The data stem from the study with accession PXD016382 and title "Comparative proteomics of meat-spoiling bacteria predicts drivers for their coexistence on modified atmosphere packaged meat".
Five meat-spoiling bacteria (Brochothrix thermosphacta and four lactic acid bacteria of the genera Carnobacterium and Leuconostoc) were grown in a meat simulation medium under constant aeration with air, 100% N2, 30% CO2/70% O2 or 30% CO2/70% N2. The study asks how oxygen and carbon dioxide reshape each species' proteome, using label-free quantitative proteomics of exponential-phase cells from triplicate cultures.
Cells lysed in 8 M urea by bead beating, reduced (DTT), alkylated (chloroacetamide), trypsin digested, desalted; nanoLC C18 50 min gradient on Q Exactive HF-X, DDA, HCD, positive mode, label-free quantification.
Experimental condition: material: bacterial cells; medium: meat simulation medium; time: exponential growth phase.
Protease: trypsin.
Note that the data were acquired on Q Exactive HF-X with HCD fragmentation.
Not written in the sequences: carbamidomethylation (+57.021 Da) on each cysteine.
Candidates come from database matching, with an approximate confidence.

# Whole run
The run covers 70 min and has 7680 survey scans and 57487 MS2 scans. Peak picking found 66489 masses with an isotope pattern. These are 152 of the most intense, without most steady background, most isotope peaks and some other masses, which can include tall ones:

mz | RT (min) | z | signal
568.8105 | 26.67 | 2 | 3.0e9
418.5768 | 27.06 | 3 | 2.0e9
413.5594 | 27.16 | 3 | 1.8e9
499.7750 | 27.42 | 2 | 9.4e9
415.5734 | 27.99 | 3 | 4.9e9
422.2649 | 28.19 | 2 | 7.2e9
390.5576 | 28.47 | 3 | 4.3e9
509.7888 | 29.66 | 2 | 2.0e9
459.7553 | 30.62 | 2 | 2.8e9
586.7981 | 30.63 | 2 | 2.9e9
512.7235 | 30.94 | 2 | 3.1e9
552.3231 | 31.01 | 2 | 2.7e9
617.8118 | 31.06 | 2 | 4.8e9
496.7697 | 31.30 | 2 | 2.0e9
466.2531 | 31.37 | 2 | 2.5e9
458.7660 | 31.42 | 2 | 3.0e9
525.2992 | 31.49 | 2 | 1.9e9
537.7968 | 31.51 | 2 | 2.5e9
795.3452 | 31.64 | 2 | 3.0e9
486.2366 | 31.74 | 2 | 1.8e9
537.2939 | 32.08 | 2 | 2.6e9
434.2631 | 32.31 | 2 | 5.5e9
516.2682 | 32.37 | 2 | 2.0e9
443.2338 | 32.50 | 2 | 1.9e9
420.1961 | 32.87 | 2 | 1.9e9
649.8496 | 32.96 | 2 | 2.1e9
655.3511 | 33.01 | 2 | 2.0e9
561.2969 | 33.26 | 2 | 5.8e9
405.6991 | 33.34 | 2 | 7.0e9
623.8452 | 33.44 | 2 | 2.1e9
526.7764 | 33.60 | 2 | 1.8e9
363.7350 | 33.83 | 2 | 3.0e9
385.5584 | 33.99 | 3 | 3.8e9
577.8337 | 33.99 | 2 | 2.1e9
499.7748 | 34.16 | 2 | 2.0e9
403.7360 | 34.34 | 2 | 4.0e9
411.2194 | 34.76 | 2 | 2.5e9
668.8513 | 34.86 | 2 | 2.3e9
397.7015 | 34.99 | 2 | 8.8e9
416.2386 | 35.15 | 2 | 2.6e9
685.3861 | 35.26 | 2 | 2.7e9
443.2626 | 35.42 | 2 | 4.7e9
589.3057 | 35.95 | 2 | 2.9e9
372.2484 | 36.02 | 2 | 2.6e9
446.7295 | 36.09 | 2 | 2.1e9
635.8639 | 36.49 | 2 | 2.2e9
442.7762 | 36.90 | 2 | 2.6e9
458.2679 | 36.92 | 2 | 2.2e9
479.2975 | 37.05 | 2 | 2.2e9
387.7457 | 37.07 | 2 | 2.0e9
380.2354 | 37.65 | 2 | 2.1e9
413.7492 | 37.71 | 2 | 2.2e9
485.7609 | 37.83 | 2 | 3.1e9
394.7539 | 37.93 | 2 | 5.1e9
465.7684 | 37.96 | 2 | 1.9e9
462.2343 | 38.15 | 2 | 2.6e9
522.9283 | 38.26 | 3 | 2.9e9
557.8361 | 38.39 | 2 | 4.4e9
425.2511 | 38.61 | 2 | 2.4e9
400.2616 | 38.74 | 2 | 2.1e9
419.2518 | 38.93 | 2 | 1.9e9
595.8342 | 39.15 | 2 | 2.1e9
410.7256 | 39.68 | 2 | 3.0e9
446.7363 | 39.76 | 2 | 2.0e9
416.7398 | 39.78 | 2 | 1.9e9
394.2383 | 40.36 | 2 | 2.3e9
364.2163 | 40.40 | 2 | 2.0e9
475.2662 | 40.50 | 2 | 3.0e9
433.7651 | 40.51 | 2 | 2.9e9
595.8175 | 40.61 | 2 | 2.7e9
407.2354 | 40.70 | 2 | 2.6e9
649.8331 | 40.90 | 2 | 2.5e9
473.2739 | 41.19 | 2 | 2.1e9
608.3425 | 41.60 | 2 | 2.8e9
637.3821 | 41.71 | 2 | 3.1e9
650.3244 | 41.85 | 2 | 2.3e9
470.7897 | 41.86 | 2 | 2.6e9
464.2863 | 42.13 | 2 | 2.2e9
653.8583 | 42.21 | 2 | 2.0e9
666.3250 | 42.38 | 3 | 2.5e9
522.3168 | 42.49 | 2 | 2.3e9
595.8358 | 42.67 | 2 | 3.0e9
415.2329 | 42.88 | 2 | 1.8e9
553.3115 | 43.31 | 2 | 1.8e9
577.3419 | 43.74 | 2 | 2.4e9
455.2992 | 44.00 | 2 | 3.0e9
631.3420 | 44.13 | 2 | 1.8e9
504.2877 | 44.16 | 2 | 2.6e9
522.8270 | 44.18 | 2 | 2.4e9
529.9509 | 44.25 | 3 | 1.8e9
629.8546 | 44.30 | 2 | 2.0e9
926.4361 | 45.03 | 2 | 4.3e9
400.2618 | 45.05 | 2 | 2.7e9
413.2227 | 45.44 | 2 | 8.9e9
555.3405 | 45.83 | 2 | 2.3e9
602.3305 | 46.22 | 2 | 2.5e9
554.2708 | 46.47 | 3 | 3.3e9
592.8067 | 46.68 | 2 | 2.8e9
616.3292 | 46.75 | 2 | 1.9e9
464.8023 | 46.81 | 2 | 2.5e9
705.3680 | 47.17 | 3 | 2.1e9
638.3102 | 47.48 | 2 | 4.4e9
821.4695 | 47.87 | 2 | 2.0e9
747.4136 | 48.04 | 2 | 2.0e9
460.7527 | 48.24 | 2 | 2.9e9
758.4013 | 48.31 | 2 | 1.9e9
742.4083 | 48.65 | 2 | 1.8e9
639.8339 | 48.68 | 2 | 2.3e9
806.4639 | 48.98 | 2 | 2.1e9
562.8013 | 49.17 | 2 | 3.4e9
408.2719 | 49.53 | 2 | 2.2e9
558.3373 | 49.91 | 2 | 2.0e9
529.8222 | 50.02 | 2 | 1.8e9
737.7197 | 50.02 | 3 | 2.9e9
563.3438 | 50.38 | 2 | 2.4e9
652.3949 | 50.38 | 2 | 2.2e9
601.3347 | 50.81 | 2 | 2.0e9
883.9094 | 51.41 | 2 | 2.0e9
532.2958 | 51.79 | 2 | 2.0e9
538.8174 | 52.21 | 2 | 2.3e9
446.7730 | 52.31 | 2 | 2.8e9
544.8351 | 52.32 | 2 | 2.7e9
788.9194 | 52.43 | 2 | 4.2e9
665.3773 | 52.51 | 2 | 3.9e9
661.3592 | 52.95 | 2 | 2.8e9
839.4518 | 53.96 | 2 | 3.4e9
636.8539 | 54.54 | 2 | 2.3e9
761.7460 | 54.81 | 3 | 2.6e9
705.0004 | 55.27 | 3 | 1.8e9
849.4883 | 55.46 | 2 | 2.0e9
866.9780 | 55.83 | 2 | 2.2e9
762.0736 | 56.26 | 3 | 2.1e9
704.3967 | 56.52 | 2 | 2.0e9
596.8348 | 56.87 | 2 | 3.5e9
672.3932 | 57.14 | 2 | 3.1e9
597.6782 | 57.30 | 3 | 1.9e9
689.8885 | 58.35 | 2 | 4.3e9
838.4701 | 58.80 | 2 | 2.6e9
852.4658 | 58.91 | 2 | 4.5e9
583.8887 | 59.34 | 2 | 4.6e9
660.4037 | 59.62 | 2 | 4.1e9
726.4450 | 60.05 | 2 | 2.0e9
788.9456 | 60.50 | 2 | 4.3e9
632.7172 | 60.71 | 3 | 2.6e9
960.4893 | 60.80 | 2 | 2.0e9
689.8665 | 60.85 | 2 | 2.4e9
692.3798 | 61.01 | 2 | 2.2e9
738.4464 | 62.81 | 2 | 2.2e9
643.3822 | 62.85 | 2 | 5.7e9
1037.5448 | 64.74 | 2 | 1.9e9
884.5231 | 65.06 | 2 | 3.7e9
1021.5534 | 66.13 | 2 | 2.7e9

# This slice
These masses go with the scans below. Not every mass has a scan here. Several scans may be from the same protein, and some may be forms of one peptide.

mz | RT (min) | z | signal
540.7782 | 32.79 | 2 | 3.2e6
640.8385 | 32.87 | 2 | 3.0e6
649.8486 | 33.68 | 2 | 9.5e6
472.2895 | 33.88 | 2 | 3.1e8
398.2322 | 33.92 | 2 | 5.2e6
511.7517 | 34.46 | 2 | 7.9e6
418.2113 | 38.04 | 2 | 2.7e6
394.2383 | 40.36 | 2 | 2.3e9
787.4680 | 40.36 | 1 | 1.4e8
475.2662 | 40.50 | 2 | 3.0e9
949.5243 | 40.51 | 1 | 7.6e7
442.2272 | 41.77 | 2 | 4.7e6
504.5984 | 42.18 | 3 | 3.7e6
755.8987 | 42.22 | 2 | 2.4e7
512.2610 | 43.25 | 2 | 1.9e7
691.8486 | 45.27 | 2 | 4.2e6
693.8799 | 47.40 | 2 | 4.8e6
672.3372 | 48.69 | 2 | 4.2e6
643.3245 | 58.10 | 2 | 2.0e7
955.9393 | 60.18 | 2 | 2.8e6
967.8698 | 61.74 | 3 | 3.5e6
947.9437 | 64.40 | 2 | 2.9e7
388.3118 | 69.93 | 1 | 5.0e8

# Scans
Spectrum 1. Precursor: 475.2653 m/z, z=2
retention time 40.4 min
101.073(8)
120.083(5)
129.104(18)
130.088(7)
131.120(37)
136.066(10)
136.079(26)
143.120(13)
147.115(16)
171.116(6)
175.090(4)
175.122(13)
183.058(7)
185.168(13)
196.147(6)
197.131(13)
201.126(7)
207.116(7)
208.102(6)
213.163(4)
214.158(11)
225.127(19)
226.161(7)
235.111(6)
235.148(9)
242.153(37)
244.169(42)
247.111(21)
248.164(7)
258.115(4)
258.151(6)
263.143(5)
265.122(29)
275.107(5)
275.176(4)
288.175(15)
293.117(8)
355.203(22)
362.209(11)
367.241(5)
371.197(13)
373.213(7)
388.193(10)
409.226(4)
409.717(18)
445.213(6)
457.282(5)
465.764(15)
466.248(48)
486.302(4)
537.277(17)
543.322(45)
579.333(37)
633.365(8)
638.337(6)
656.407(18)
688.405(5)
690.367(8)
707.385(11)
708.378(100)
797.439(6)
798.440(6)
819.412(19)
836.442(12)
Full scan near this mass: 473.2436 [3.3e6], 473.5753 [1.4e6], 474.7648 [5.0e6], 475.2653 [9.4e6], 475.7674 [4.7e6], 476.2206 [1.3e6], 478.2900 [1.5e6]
Ion assignments: {"y6": 708.378, "y4": 466.248, "y5": 579.333, "b2": 242.153, "b2-NH3": 225.127, "y7-NH3": 819.412, "y7-H2O(2+)": 409.717, "b3": 371.197, "y1": 175.122, "y7": 836.442, "a2": 214.158, "Imm-Q": 101.073, "y6-H2O": 690.367, "IGS internal": 258.151, "Imm-F": 120.083, "y3": 409.226}
Peptide: LQEIGSFR
How sure: 0.99
Alternatives: none close
From: Small ribosomal subunit protein uS13 (rpsM, A0A1D2JVK1)

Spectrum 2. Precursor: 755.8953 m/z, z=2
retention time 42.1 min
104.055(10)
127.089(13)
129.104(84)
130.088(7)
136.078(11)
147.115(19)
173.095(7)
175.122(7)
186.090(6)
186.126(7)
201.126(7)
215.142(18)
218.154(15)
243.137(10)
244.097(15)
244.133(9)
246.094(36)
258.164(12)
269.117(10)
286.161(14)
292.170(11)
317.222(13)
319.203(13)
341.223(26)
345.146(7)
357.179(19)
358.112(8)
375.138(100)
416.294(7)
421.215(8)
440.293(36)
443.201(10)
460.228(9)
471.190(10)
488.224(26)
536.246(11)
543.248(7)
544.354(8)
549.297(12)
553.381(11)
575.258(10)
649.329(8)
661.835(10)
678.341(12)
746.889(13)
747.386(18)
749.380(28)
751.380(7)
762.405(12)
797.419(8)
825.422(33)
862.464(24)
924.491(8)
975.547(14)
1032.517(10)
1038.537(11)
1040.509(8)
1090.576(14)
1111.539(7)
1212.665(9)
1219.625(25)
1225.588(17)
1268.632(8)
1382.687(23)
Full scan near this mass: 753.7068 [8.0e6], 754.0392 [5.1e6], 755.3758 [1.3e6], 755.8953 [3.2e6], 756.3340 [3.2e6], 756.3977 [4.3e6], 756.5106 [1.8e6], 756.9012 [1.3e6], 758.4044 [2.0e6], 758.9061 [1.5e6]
Ion assignments: {"y1-H2O": 129.104, "y7": 749.380, "y11": 1219.625, "y8": 862.464, "y12": 1382.687, "y1": 147.115, "p-NH3(2+)": 747.386, "y2": 218.154, "y9": 975.547, "y10": 1090.576, "y3": 319.203, "p-H2O(2+)": 746.889, "y5": 549.297, "y6": 678.341, "b4": 536.246, "b2": 292.170, "Imm-Y": 136.078, "b3": 421.215, "b5": 649.329, "y1-NH3": 130.088, "y2-NH3": 201.126}
Peptide: KYEDLLAETETAK
How sure: 0.99
Alternatives: none close
From: YceG-like family protein (CNY62_01910, A0A1D2KV89)
Probable second peptide in the scan: EITENVATDVTYR [z=2] - y1 175.122, b2 243.137, y7 825.422, y8 924.491, y9 1038.537, y11 1268.632

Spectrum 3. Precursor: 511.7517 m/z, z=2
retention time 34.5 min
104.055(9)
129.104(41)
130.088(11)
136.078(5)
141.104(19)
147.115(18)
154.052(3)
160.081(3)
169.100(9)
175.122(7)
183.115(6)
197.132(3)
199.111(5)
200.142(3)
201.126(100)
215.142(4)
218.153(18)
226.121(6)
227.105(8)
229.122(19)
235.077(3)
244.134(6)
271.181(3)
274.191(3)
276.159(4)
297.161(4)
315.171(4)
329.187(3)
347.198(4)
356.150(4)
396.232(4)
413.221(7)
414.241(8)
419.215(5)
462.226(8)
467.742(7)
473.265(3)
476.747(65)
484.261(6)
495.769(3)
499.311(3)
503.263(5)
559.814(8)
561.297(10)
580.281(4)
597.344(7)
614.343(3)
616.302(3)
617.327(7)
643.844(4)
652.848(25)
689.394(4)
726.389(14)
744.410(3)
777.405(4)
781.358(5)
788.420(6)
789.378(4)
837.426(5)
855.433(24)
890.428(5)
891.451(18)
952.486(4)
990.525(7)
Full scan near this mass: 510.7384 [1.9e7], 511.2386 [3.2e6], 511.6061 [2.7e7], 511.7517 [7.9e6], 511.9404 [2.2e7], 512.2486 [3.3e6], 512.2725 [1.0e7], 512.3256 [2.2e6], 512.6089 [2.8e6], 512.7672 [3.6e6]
Ion assignments: {"y2-NH3": 201.126, "y1-H2O": 129.104, "y2": 218.153, "y1": 147.115, "y1-NH3": 130.088, "y5": 561.297, "Imm-M": 104.055, "y7": 788.420, "y2-H2O": 200.142, "b2": 235.077}
Peptide: SM(+15.99)NLDDIAK
How sure: 0.95
Alternatives: none close
From: YceG-like family protein (CNY62_01910, A0A1D2KV89)
Probable second peptide in the scan: DLADKVSDKVDEAK [z=3] - b2 229.122, y3 347.198, y4 462.226, y6 689.394, y8 891.451, y9 990.525

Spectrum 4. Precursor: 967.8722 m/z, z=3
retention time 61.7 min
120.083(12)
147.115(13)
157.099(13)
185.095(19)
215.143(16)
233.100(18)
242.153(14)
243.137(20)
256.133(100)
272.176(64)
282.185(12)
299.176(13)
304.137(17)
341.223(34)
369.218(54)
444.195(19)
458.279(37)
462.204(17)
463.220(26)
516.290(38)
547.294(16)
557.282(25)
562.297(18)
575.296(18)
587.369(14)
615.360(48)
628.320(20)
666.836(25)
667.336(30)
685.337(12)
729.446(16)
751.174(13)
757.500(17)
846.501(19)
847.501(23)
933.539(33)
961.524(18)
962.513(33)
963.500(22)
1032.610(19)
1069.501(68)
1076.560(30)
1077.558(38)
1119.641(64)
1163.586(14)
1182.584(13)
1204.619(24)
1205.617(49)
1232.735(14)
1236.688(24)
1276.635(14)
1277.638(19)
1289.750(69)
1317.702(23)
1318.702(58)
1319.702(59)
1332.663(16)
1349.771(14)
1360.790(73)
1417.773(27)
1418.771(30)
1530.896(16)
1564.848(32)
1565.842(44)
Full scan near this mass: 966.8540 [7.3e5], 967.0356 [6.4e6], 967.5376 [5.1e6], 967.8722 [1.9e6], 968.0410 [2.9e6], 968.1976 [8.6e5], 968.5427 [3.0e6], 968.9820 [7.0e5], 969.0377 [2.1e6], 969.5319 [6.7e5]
Ion assignments: {"y9": 1069.501, "b12": 1236.688, "b11(2+)": 562.297, "p-H2O(3+)": 961.524, "b13": 1349.771, "y1": 147.115, "y10": 1182.584, "b3": 299.176, "Imm-F": 120.083}
Peptide: NAIAFIATHSPIIIQQLPSESVYEMK isolated at M+1
How sure: 0.60
Alternatives: something else (confidence 0.40)
From: Endonuclease GajA/Old nuclease/RecF-like AAA domain-containing protein (CNY62_01350, A0A1D2LT89), if the peptide is right

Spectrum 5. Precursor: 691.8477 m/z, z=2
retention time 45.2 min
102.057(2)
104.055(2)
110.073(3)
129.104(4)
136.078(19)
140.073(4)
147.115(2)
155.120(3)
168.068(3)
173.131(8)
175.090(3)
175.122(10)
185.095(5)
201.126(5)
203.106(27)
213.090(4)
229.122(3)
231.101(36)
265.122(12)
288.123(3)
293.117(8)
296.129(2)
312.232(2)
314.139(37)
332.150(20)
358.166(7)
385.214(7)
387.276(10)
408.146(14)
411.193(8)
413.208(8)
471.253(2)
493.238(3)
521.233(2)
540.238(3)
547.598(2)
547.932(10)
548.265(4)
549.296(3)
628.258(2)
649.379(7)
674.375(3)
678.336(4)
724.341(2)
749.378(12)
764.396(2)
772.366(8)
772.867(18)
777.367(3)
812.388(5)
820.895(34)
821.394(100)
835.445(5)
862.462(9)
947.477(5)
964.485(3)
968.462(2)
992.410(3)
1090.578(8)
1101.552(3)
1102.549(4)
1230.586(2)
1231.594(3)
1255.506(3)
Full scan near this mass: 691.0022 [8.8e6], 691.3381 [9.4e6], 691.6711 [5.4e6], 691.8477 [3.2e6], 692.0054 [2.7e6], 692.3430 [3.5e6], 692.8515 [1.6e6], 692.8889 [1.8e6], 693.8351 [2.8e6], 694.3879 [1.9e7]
Against scan 2, the neutral mass is about 128.10 Da lighter. Recurring here: that scan's y1, y5, y6, y7, y8 and y10. Shifted by that mass: scan 2's b3 to 293.117 (b2 here), b4 to 408.146 (b3 here), b5 to 521.233 (b4 here).
Ion assignments: {"Imm-Y": 136.078, "b3": 408.146, "y7": 749.378, "a2": 265.122, "y8": 862.462, "b2": 293.117, "y10": 1090.578, "y2-NH3": 201.126, "y6": 678.336, "y1-H2O": 129.104, "y5": 549.296, "a4": 493.238, "y1": 147.115, "b4": 521.233, "Imm-E": 102.057}
Peptide: YEDLLAETETAK
How sure: 0.99
Alternatives: none close
From: YceG-like family protein (CNY62_01910, A0A1D2KV89)
Probable second peptide in the scan: TETVPPTDEHEADFDIVR [z=3] - y1 175.122, b2 231.101, b3 332.150, y3 387.276, y5 649.379, y7 835.445, y8 964.485, y9 1101.552, y10 1230.586

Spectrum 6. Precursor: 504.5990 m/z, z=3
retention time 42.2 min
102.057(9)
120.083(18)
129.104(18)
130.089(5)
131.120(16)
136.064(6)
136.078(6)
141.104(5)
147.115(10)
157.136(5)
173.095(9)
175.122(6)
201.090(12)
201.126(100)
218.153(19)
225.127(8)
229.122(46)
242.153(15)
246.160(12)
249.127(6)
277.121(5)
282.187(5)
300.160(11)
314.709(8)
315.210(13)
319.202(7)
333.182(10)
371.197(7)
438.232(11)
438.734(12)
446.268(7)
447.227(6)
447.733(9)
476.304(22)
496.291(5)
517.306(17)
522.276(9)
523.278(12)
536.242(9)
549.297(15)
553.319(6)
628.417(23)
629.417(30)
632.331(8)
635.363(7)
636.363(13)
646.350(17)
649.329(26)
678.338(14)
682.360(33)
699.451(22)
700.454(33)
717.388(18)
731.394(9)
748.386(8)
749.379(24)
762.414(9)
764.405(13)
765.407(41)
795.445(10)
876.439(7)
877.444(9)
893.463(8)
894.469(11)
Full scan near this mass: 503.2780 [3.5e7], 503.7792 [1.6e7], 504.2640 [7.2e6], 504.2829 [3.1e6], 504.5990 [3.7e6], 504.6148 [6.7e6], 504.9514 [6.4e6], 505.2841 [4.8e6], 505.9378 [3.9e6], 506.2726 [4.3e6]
Ion assignments: {"y2-NH3": 201.126, "b5": 649.329, "y7": 749.379, "y2": 218.153, "y1-H2O": 129.104, "y5": 549.297, "y6": 678.338, "y1": 147.115, "b6": 762.414, "Imm-E": 102.057, "b4": 536.242, "y3": 319.202, "Imm-Y": 136.078, "y1-NH3": 130.089}
Peptide: KYEDLLAETETAK isolated at M+1
How sure: 0.99
Alternatives: none close
From: YceG-like family protein (CNY62_01910, A0A1D2KV89)

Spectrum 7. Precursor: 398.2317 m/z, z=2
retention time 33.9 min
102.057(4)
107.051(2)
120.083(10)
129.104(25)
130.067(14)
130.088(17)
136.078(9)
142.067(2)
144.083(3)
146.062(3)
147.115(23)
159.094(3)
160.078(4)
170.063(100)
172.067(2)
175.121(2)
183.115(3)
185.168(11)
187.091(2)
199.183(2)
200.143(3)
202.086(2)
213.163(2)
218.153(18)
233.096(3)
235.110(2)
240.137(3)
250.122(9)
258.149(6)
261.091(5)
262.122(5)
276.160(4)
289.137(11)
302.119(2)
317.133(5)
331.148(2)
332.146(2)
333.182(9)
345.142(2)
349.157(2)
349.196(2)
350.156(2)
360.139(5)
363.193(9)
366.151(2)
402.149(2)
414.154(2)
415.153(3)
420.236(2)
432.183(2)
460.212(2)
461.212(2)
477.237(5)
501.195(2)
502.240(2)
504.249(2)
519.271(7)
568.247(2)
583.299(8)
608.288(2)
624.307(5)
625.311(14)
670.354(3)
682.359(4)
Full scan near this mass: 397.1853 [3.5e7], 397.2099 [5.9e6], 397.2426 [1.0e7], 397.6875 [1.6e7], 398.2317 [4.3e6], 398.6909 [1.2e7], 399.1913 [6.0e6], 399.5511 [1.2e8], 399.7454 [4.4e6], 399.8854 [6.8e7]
Ion assignments: {"y1-H2O": 129.104, "y1": 147.115, "y2": 218.153, "y1-NH3": 130.088, "a2": 185.168, "Imm-Y": 136.078, "y5": 583.299, "y2-H2O": 200.143, "y3": 349.196, "YAM internal": 366.151, "y4": 420.236, "b2": 213.163}
Peptide: IVYAMAK
How sure: 0.80
Alternatives: something else (confidence 0.20)
From: Amino acid permease (steT, A0A1D2KTR7), if the peptide is right

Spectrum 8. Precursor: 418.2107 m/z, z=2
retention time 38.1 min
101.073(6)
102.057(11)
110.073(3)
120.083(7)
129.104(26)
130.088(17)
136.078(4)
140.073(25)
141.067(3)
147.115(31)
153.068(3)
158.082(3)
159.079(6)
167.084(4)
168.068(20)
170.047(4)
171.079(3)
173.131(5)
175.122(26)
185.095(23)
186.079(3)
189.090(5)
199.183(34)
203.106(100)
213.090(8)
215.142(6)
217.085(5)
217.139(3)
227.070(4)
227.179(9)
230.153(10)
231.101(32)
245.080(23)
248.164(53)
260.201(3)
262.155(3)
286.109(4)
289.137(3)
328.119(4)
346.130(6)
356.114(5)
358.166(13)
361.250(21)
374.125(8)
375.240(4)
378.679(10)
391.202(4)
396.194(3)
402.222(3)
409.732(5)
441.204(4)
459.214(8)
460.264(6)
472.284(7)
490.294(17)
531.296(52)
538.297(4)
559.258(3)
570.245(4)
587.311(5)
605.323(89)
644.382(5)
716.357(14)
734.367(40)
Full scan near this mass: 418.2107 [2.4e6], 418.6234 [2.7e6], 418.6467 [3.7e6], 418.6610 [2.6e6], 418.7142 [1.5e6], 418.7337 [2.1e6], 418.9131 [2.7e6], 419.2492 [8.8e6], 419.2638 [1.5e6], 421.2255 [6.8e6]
Ion assignments: {"a2": 203.106, "y5": 605.323, "y2": 248.164, "y6": 734.367, "b2": 231.101, "y1": 147.115, "y1-H2O": 129.104, "ED internal": 245.080, "y3": 361.250, "y4": 490.294, "y1-NH3": 130.088, "y6-H2O": 716.357, "DEL internal": 358.166, "Imm-E": 102.057, "y2-H2O": 230.153, "DELT internal": 459.214, "EDE internal": 374.125, "b2-H2O": 213.090, "y4-H2O": 472.284, "LT internal": 215.142, "b3": 346.130, "ED-CO internal": 217.085, "y5-H2O": 587.311, "EDE-H2O internal": 356.114, "b3-H2O": 328.119, "b5-H2O": 570.245, "ED-H2O internal": 227.070}
Peptide: TEDELTK
How sure: 0.99
Alternatives: none close
From: Small ribosomal subunit protein uS13 (rpsM, A0A1D2JVK1)

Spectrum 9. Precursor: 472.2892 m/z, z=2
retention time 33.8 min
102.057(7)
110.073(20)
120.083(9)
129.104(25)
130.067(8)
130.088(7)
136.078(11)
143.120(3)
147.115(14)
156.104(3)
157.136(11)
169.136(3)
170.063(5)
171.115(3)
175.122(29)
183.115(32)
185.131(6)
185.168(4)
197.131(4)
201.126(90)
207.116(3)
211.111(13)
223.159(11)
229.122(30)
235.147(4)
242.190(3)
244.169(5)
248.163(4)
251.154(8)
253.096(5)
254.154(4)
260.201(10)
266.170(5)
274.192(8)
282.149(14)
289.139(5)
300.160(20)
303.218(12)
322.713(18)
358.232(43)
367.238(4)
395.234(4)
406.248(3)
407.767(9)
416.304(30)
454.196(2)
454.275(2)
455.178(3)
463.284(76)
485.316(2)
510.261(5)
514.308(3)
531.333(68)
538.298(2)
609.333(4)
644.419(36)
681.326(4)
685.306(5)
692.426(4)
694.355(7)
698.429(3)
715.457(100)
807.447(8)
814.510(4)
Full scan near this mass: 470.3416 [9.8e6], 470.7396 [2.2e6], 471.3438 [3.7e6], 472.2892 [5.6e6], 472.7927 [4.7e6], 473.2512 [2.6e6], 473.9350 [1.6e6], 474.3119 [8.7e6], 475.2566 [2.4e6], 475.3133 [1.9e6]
Ion assignments: {"y6": 715.457, "a2": 201.126, "p-H2O(2+)": 463.284, "y4": 531.333, "y6(2+)": 358.232, "y5": 644.419, "y3": 416.304, "b2": 229.122, "y1": 175.122, "b3": 300.160, "y5(2+)": 322.713, "b3-H2O": 282.149, "b2-H2O": 211.111, "y2": 303.218, "AL-CO internal": 157.136, "y7(2+)": 407.767, "a1": 102.057, "AL internal": 185.131, "y4(2+)": 266.170, "b5-H2O": 510.261, "b4-H2O": 395.234, "VA-CO internal": 143.120, "VA internal": 171.115, "IK internal": 242.190, "y6-NH3": 698.429, "y4-NH3": 514.308}
Peptide: EVALDIKR
How sure: 0.99
Alternatives: none close
From: Small ribosomal subunit protein uS13 (rpsM, A0A1D2JVK1)

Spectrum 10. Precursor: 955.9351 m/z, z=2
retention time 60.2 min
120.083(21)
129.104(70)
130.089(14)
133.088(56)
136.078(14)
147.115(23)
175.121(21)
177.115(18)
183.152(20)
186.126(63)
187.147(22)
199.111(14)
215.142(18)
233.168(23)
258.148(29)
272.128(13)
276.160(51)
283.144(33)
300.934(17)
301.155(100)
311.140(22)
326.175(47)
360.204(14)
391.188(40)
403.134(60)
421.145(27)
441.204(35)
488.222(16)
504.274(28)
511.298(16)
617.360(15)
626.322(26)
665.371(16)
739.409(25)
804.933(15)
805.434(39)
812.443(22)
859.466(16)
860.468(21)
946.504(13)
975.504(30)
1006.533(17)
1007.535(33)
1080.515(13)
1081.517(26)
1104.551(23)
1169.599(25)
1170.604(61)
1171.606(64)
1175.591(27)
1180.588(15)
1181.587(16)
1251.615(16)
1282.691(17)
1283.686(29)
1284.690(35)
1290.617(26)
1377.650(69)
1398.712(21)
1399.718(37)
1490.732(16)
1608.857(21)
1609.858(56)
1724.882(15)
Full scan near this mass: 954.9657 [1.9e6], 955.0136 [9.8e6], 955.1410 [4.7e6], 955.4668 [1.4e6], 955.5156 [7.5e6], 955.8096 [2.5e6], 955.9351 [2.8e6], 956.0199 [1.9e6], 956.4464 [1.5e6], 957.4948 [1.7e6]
Ion assignments: {"y11": 1377.650, "b4-H2O": 403.134, "y7": 975.504, "b4": 421.145, "y9": 1175.591, "y10": 1290.617, "y8": 1104.551, "y6": 812.443, "Imm-F": 120.083, "y1": 175.121, "y5": 665.371, "y12": 1490.732, "Imm-Y": 136.078}
Peptide: ESGM(+15.99)ISDAEYFTEFLR
How sure: 0.90
Alternatives: none close
From: YceG-like family protein (CNY62_01910, A0A1D2KV89)
Probable second peptide in the scan: GKDPLDIYFNQLLDEK [z=2] - y1 147.115, b2 186.126, y2 276.160, b3 301.155, y3 391.188, y4 504.274, b5 511.298, y5 617.360, b6 626.322, b7 739.409, y7 859.466, y8 1006.533, y9 1169.599, y10 1282.691

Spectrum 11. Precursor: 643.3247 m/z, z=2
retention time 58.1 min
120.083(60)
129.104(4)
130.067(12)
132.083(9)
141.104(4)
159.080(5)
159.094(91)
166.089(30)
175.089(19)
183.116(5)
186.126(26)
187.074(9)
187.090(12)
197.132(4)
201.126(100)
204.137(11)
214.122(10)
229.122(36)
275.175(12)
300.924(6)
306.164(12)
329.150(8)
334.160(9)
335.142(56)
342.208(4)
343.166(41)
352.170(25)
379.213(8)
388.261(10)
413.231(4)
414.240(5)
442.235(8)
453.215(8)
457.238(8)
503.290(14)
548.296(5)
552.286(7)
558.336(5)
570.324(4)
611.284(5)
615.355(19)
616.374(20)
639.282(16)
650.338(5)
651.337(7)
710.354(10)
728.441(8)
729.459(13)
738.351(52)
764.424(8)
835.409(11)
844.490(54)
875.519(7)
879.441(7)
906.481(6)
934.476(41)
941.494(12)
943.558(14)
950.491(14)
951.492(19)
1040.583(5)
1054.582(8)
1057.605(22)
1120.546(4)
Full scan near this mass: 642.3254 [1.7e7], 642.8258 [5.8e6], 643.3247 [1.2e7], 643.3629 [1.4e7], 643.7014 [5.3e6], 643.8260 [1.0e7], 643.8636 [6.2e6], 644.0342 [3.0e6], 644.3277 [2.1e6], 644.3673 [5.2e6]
Ion assignments: none made
Peptide: no peptide assigned

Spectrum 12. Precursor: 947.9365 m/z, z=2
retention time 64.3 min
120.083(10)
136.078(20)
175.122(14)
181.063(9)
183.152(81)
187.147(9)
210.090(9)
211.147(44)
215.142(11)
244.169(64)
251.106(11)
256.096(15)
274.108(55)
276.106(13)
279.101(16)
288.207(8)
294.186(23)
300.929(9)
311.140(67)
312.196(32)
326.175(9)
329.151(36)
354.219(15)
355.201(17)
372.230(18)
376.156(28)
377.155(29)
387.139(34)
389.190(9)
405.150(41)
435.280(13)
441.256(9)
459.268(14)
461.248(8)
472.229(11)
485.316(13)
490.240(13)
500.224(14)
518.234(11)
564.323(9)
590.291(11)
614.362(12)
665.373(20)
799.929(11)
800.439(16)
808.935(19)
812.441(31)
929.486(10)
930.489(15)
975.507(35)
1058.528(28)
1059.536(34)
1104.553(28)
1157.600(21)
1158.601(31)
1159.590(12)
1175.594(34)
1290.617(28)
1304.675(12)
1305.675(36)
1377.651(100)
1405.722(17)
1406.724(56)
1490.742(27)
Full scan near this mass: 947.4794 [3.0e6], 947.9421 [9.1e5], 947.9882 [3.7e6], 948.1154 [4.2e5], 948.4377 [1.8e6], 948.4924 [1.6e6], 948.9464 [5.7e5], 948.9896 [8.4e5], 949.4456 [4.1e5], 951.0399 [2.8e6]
Compared with scan 10, the neutral mass is about 16.00 Da lighter. Shared peaks include scan 10's y5, y6, y7, y8, y9, y10, y11 and y12. Shifted by that mass: that scan's b4 to 405.150.
Ion assignments: {"y11": 1377.651, "b3": 274.108, "b4": 405.150, "y7": 975.507, "y9": 1175.594, "b4-H2O": 387.139, "y6": 812.441, "a4": 377.155, "y8": 1104.553, "y10": 1290.617, "y12": 1490.742, "Imm-Y": 136.078, "y5": 665.373, "b3-H2O": 256.096, "y1": 175.122, "b5-H2O": 500.224, "SGM internal": 276.106, "a5": 490.240, "y3": 435.280, "b5": 518.234, "Imm-F": 120.083, "y4": 564.323, "SGMI internal": 389.190, "y2": 288.207}
Peptide: ESGMISDAEYFTEFLR
How sure: 0.90
Alternatives: none close
From: YceG-like family protein (CNY62_01910, A0A1D2KV89)
Probable second peptide in the scan: YDPITFVEEWEIQPK [z=2] - y2 244.169, b2 279.101, y3 372.230, b3 376.156, y4 485.316, b5 590.291, y5 614.362, y6 800.439, y7 929.486, y8 1058.528, y9 1157.600, y10 1304.675, y11 1405.722

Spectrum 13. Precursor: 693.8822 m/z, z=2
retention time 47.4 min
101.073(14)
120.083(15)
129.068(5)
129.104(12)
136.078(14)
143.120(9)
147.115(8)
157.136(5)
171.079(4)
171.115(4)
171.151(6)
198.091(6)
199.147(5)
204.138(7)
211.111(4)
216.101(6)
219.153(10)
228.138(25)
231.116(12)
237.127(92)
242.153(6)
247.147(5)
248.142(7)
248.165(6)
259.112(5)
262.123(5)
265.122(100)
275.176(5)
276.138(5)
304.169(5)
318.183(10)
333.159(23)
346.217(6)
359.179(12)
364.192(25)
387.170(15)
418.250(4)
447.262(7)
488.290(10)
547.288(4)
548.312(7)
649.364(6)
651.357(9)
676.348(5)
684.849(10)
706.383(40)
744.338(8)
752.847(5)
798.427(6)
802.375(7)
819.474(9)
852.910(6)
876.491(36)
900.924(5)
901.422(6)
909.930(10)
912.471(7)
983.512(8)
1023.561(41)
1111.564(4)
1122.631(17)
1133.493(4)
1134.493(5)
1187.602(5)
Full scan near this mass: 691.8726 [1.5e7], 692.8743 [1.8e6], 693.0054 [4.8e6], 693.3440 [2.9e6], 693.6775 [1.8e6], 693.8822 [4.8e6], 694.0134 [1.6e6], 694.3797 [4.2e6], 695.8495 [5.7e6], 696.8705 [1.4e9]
Ion assignments: {"b2": 265.122, "a2": 237.127, "y10": 1023.561, "y7": 706.383, "y9": 876.491, "GIG internal": 228.138, "b3": 364.192, "y11": 1122.631, "Imm-F": 120.083, "Imm-Y": 136.078, "Imm-Q": 101.073, "y1-H2O": 129.104, "VF-CO internal": 219.153, "GI-CO internal": 143.120, "y8": 819.474, "y1": 147.115, "y4": 447.262, "y5": 548.312, "y6": 649.364, "y3": 346.217, "VFG internal": 304.169, "VF internal": 247.147, "y2": 275.176, "GI internal": 171.115}
Peptide: TYVFGIGTTTAQK
How sure: 0.99
Alternatives: none close
From: Small ribosomal subunit protein uS13 (rpsM, A0A1D2JVK1)

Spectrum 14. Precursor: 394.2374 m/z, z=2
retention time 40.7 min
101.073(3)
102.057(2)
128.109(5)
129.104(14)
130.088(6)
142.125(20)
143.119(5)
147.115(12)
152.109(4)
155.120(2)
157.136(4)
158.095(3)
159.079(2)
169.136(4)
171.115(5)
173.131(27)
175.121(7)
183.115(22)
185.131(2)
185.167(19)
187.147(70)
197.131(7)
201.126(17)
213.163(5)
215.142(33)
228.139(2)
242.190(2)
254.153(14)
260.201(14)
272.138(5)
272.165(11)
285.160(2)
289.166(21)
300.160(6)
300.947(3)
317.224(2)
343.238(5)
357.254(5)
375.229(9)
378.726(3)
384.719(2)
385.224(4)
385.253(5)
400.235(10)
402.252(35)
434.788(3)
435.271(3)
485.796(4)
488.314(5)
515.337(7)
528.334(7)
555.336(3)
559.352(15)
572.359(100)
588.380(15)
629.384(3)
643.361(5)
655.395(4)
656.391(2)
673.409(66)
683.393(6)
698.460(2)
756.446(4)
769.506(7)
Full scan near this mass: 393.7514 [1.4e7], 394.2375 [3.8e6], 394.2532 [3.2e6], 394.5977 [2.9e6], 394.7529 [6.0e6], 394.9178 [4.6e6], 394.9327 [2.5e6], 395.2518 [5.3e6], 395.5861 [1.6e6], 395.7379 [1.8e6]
Against scan 9, this peptide measures about 156.10 Da lighter. The peaks in common include that scan's b3. Moved by the same mass: scan 9's y2 to 147.115 (y1 here), y3 to 260.201 (y2 here), y4 to 375.229 (y3 here), y5 to 488.314 (y4 here), y6 to 559.352 (y5 here).
Ion assignments: {"a2": 201.126, "y5": 559.352, "y2": 260.201, "y1-H2O": 129.104, "y1": 147.115, "a3": 272.165, "y3": 375.229, "b3": 300.160, "y1-NH3": 130.088, "y4": 488.314, "y2-H2O": 242.190, "a1": 102.057}
Peptide: EVALDIK
How sure: 0.85
Alternatives: something else (confidence 0.15)
From: Small ribosomal subunit protein uS13 (rpsM, A0A1D2JVK1)
Probable second peptide in the scan: ITGLLGGR [z=2] - y1 175.121, b2 215.142, y3 289.166, y4 402.252, y5 515.337, y6 572.359, y7 673.409

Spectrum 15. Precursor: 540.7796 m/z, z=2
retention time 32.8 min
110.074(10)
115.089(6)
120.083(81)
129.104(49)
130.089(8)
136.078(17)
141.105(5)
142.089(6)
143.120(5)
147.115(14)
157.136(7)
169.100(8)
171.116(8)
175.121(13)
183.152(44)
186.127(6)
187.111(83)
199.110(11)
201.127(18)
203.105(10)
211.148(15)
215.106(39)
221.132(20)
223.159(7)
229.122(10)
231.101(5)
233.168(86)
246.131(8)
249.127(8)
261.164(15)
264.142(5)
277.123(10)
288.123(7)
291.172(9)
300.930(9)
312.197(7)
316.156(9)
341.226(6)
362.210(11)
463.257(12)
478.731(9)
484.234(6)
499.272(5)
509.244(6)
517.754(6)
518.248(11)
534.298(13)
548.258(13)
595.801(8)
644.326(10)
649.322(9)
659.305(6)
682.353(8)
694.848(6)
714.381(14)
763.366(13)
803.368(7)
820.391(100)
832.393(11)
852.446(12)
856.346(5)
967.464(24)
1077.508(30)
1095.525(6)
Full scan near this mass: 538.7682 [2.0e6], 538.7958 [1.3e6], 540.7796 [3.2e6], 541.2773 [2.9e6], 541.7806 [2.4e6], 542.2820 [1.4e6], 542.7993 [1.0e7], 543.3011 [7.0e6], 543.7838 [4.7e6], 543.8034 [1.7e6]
Ion assignments: {"y9": 820.391, "a2": 233.168, "Imm-F": 120.083, "y1-H2O": 129.104, "y10": 967.464, "b2": 261.164, "y1": 147.115, "y8": 763.366, "y6": 534.298, "y5": 463.257, "y4": 362.210, "y7": 649.322, "y7-H2O(2+)": 316.156, "y3": 291.172, "y1-NH3": 130.089, "DAT internal": 288.123, "y9-NH3": 803.368, "y10(2+)": 484.234}
Peptide: LFGNDATAGSK
How sure: 0.99
Alternatives: none close
From: YceG-like family protein (CNY62_01910, A0A1D2KV89)

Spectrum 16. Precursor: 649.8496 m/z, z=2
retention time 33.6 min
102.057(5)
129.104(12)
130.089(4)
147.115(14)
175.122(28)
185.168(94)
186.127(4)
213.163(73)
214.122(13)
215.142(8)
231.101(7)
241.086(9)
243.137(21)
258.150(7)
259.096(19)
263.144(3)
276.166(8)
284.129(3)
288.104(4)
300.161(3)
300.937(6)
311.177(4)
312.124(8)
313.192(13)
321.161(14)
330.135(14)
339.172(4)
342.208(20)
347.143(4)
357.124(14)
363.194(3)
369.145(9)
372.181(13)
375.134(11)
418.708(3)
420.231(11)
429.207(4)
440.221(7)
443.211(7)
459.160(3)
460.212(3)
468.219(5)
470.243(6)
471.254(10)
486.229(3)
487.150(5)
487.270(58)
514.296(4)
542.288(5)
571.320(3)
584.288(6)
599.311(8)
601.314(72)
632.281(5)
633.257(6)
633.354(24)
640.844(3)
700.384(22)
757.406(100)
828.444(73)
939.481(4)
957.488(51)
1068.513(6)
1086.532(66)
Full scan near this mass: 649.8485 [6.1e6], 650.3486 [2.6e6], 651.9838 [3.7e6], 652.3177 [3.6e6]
Ion assignments: {"y7": 757.406, "a2": 185.168, "y8": 828.444, "b2": 213.163, "y5": 601.314, "y10": 1086.532, "y4": 487.270, "y9": 957.488, "y1": 175.122, "y6": 700.384, "LE internal": 243.137, "b3": 342.208, "EE internal": 259.096, "EEA internal": 330.135, "VN internal": 214.122, "LEE internal": 372.181, "b4": 471.254, "EE-H2O internal": 241.086, "EEA-H2O internal": 312.124, "LE-CO internal": 215.142, "b6": 599.311, "EE-CO internal": 231.101, "y10-H2O": 1068.513, "y5-NH3": 584.288, "y4-NH3": 470.243, "Imm-E": 102.057, "b5": 542.288, "a5": 514.296, "VNP internal": 311.177, "y9-H2O": 939.481, "VN-CO internal": 186.127, "a6": 571.320, "p-H2O(2+)": 640.844}
Peptide: VLEEAGVNPNTR
How sure: 0.99
Alternatives: none close
From: Small ribosomal subunit protein uS13 (rpsM, A0A1D2JVK1)

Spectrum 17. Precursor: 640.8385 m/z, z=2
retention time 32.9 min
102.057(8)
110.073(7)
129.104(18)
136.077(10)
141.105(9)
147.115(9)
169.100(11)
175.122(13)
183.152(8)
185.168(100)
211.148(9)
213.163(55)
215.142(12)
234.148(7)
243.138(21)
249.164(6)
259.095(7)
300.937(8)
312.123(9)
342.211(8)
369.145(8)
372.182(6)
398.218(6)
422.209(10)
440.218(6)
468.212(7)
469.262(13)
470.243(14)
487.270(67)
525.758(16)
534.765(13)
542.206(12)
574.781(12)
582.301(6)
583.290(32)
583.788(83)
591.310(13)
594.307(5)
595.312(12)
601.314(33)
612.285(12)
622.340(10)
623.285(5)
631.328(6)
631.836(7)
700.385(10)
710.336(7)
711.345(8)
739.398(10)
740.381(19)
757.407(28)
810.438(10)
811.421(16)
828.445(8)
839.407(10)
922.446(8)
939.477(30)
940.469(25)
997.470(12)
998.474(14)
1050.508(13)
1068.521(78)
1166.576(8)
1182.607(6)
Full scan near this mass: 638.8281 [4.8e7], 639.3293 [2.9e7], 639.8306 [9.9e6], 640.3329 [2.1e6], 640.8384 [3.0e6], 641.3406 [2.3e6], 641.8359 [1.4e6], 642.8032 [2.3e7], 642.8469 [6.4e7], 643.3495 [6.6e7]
Against scan 16, this peptide measures about 18.02 Da lighter. Recurring here: scan 16's b2, b3, y1, y4, y5, y6, y7 and y8. Shifted by that mass: scan 16's y9 to 939.477, y10 to 1068.521.
Ion assignments: {"a2": 185.168, "y10": 1068.521, "y4": 487.270, "b2": 213.163, "y5": 601.314, "y9": 939.477, "y7": 757.407, "LE internal": 243.138, "y7-NH3": 740.381, "y10-H2O(2+)": 525.758, "y8-NH3": 811.421, "y9(2+)": 470.243, "y10(2+)": 534.765, "y10-H2O": 1050.508, "y1": 175.122, "y11(2+)": 591.310, "y4-H2O": 469.262, "LE-CO internal": 215.142, "y6": 700.385, "y8-H2O": 810.438, "y7-H2O": 739.398, "EE(-18.01)A internal": 312.123, "Imm-E": 102.057, "y8": 828.445, "EE(-18.01)AG internal": 369.145, "y9-NH3": 922.446, "b3": 342.211, "p-H2O(2+)": 631.836, "y11-H2O(2+)": 582.301}
Peptide: VLEE(-18.01)AGVNPNTR
How sure: 0.85
Alternatives: something else (confidence 0.15)
From: Small ribosomal subunit protein uS13 (rpsM, A0A1D2JVK1)

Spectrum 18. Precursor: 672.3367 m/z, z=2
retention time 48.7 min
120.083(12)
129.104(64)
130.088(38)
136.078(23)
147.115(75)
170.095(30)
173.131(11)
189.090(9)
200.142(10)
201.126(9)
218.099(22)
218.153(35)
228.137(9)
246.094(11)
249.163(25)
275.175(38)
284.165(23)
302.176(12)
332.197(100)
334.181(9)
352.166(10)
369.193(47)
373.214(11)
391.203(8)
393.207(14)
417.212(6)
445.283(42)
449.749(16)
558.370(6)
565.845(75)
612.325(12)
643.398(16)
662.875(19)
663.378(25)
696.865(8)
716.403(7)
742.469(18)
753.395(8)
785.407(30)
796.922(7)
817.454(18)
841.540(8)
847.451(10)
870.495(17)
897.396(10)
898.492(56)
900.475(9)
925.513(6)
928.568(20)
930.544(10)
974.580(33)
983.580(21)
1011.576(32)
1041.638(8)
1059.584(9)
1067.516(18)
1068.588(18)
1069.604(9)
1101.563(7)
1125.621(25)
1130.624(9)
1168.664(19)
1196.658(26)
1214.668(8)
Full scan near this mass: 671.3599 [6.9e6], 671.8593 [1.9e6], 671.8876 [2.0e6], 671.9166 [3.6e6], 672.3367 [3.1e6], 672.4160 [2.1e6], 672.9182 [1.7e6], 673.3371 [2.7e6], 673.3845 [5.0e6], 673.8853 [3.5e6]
Ion assignments: {"a2": 249.163, "Imm-Y": 136.078, "y9": 1067.516, "y7": 897.396, "b3": 334.181}
Peptide: YIGIIDYDSER
How sure: 0.90
Alternatives: none close
From: Endonuclease GajA/Old nuclease/RecF-like AAA domain-containing protein (CNY62_01350, A0A1D2LT89)

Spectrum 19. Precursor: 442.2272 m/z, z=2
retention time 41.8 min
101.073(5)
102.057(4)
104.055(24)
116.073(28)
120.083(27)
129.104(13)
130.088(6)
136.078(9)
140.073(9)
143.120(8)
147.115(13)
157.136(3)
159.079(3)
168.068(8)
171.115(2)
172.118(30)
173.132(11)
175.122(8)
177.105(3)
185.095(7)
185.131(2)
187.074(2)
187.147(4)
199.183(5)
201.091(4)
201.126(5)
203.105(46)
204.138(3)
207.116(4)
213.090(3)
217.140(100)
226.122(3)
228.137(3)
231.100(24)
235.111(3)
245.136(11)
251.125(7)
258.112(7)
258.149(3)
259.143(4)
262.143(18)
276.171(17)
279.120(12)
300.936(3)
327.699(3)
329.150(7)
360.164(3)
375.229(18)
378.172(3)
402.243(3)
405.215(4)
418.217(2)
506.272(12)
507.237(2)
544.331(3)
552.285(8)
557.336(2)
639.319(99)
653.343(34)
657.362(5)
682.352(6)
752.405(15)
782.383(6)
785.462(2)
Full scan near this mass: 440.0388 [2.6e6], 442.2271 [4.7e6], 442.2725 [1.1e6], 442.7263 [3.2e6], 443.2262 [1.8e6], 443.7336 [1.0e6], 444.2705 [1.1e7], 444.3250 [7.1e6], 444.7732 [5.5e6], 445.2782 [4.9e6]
Ion assignments: {"a2": 217.140, "y5": 639.319, "Imm-F": 120.083, "Imm-M": 104.055, "y2": 276.171, "y6": 752.405, "IS-CO internal": 173.132, "b2": 245.136, "y4": 552.285, "y1": 175.122, "IS internal": 201.126, "Imm-E": 102.057, "y2-NH3": 259.143, "y3": 405.215, "SF-CO internal": 207.116, "SF internal": 235.111}
Peptide: MISFETR
How sure: 0.99
Alternatives: none close
From: Endonuclease GajA/Old nuclease/RecF-like AAA domain-containing protein (CNY62_01350, A0A1D2LT89)
Probable second peptide in the scan: TEFMLDK [z=2] - y1 147.115, b2 231.100, y2 262.143, y3 375.229, b3 378.172, y4 506.272, y5 653.343, y6 782.383

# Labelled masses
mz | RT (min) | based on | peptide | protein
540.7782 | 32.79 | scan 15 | LFGNDATAGSK | YceG-like family protein (A0A1D2KV89)
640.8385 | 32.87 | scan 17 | VLEE(-18.01)AGVNPNTR | rpsM
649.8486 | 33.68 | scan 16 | VLEEAGVNPNTR | rpsM
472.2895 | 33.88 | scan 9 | EVALDIKR | rpsM
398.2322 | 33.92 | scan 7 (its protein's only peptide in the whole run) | IVYAMAK (uncertain) | steT, if the peptide is right (rests on one peptide)
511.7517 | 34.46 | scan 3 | SM(+15.99)NLDDIAK | YceG-like family protein (A0A1D2KV89)
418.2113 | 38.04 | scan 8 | TEDELTK | rpsM
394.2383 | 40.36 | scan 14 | EVALDIK | rpsM
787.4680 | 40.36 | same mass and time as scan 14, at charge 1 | EVALDIK | rpsM
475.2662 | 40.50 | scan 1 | LQEIGSFR | rpsM
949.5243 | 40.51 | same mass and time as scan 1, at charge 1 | LQEIGSFR | rpsM
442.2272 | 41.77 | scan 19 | MISFETR | Endonuclease GajA/Old nuclease/RecF-like AAA domain-containing protein (A0A1D2LT89)
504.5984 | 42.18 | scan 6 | KYEDLLAETETAK isolated at M+1 | YceG-like family protein (A0A1D2KV89)
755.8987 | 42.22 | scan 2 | KYEDLLAETETAK | YceG-like family protein (A0A1D2KV89)
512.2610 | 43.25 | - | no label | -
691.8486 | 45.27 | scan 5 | YEDLLAETETAK | YceG-like family protein (A0A1D2KV89)
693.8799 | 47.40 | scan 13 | TYVFGIGTTTAQK | rpsM
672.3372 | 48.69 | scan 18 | YIGIIDYDSER | Endonuclease GajA/Old nuclease/RecF-like AAA domain-containing protein (A0A1D2LT89)
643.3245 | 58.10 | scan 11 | no label | -
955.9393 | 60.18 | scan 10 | ESGM(+15.99)ISDAEYFTEFLR | YceG-like family protein (A0A1D2KV89)
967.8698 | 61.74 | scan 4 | NAIAFIATHSPIIIQQLPSESVYEMK isolated at M+1 (uncertain) | Endonuclease GajA/Old nuclease/RecF-like AAA domain-containing protein (A0A1D2LT89), if the peptide is right
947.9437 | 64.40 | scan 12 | ESGMISDAEYFTEFLR | YceG-like family protein (A0A1D2KV89)
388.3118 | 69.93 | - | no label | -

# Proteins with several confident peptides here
- Scans 1, 8, 9, 13, 14, 16 and 17: 6 peptides of Small ribosomal subunit protein uS13 (rpsM, A0A1D2JVK1). These scans cover residues 20-44, 49-55 and 72-87 of its 121 residues.
- Scans 2, 3, 5, 6, 10, 12 and 15: 5 peptides of YceG-like family protein (CNY62_01910, A0A1D2KV89). These scans cover residues 25-35, 57-69, 121-136 and 154-162 of its 168 residues.
- Scans 18 and 19: 2 peptides of Endonuclease GajA/Old nuclease/RecF-like AAA domain-containing protein (CNY62_01350, A0A1D2LT89). These scans cover residues 1-7 and 243-253 of its 490 residues. Scan 4 may belong here too.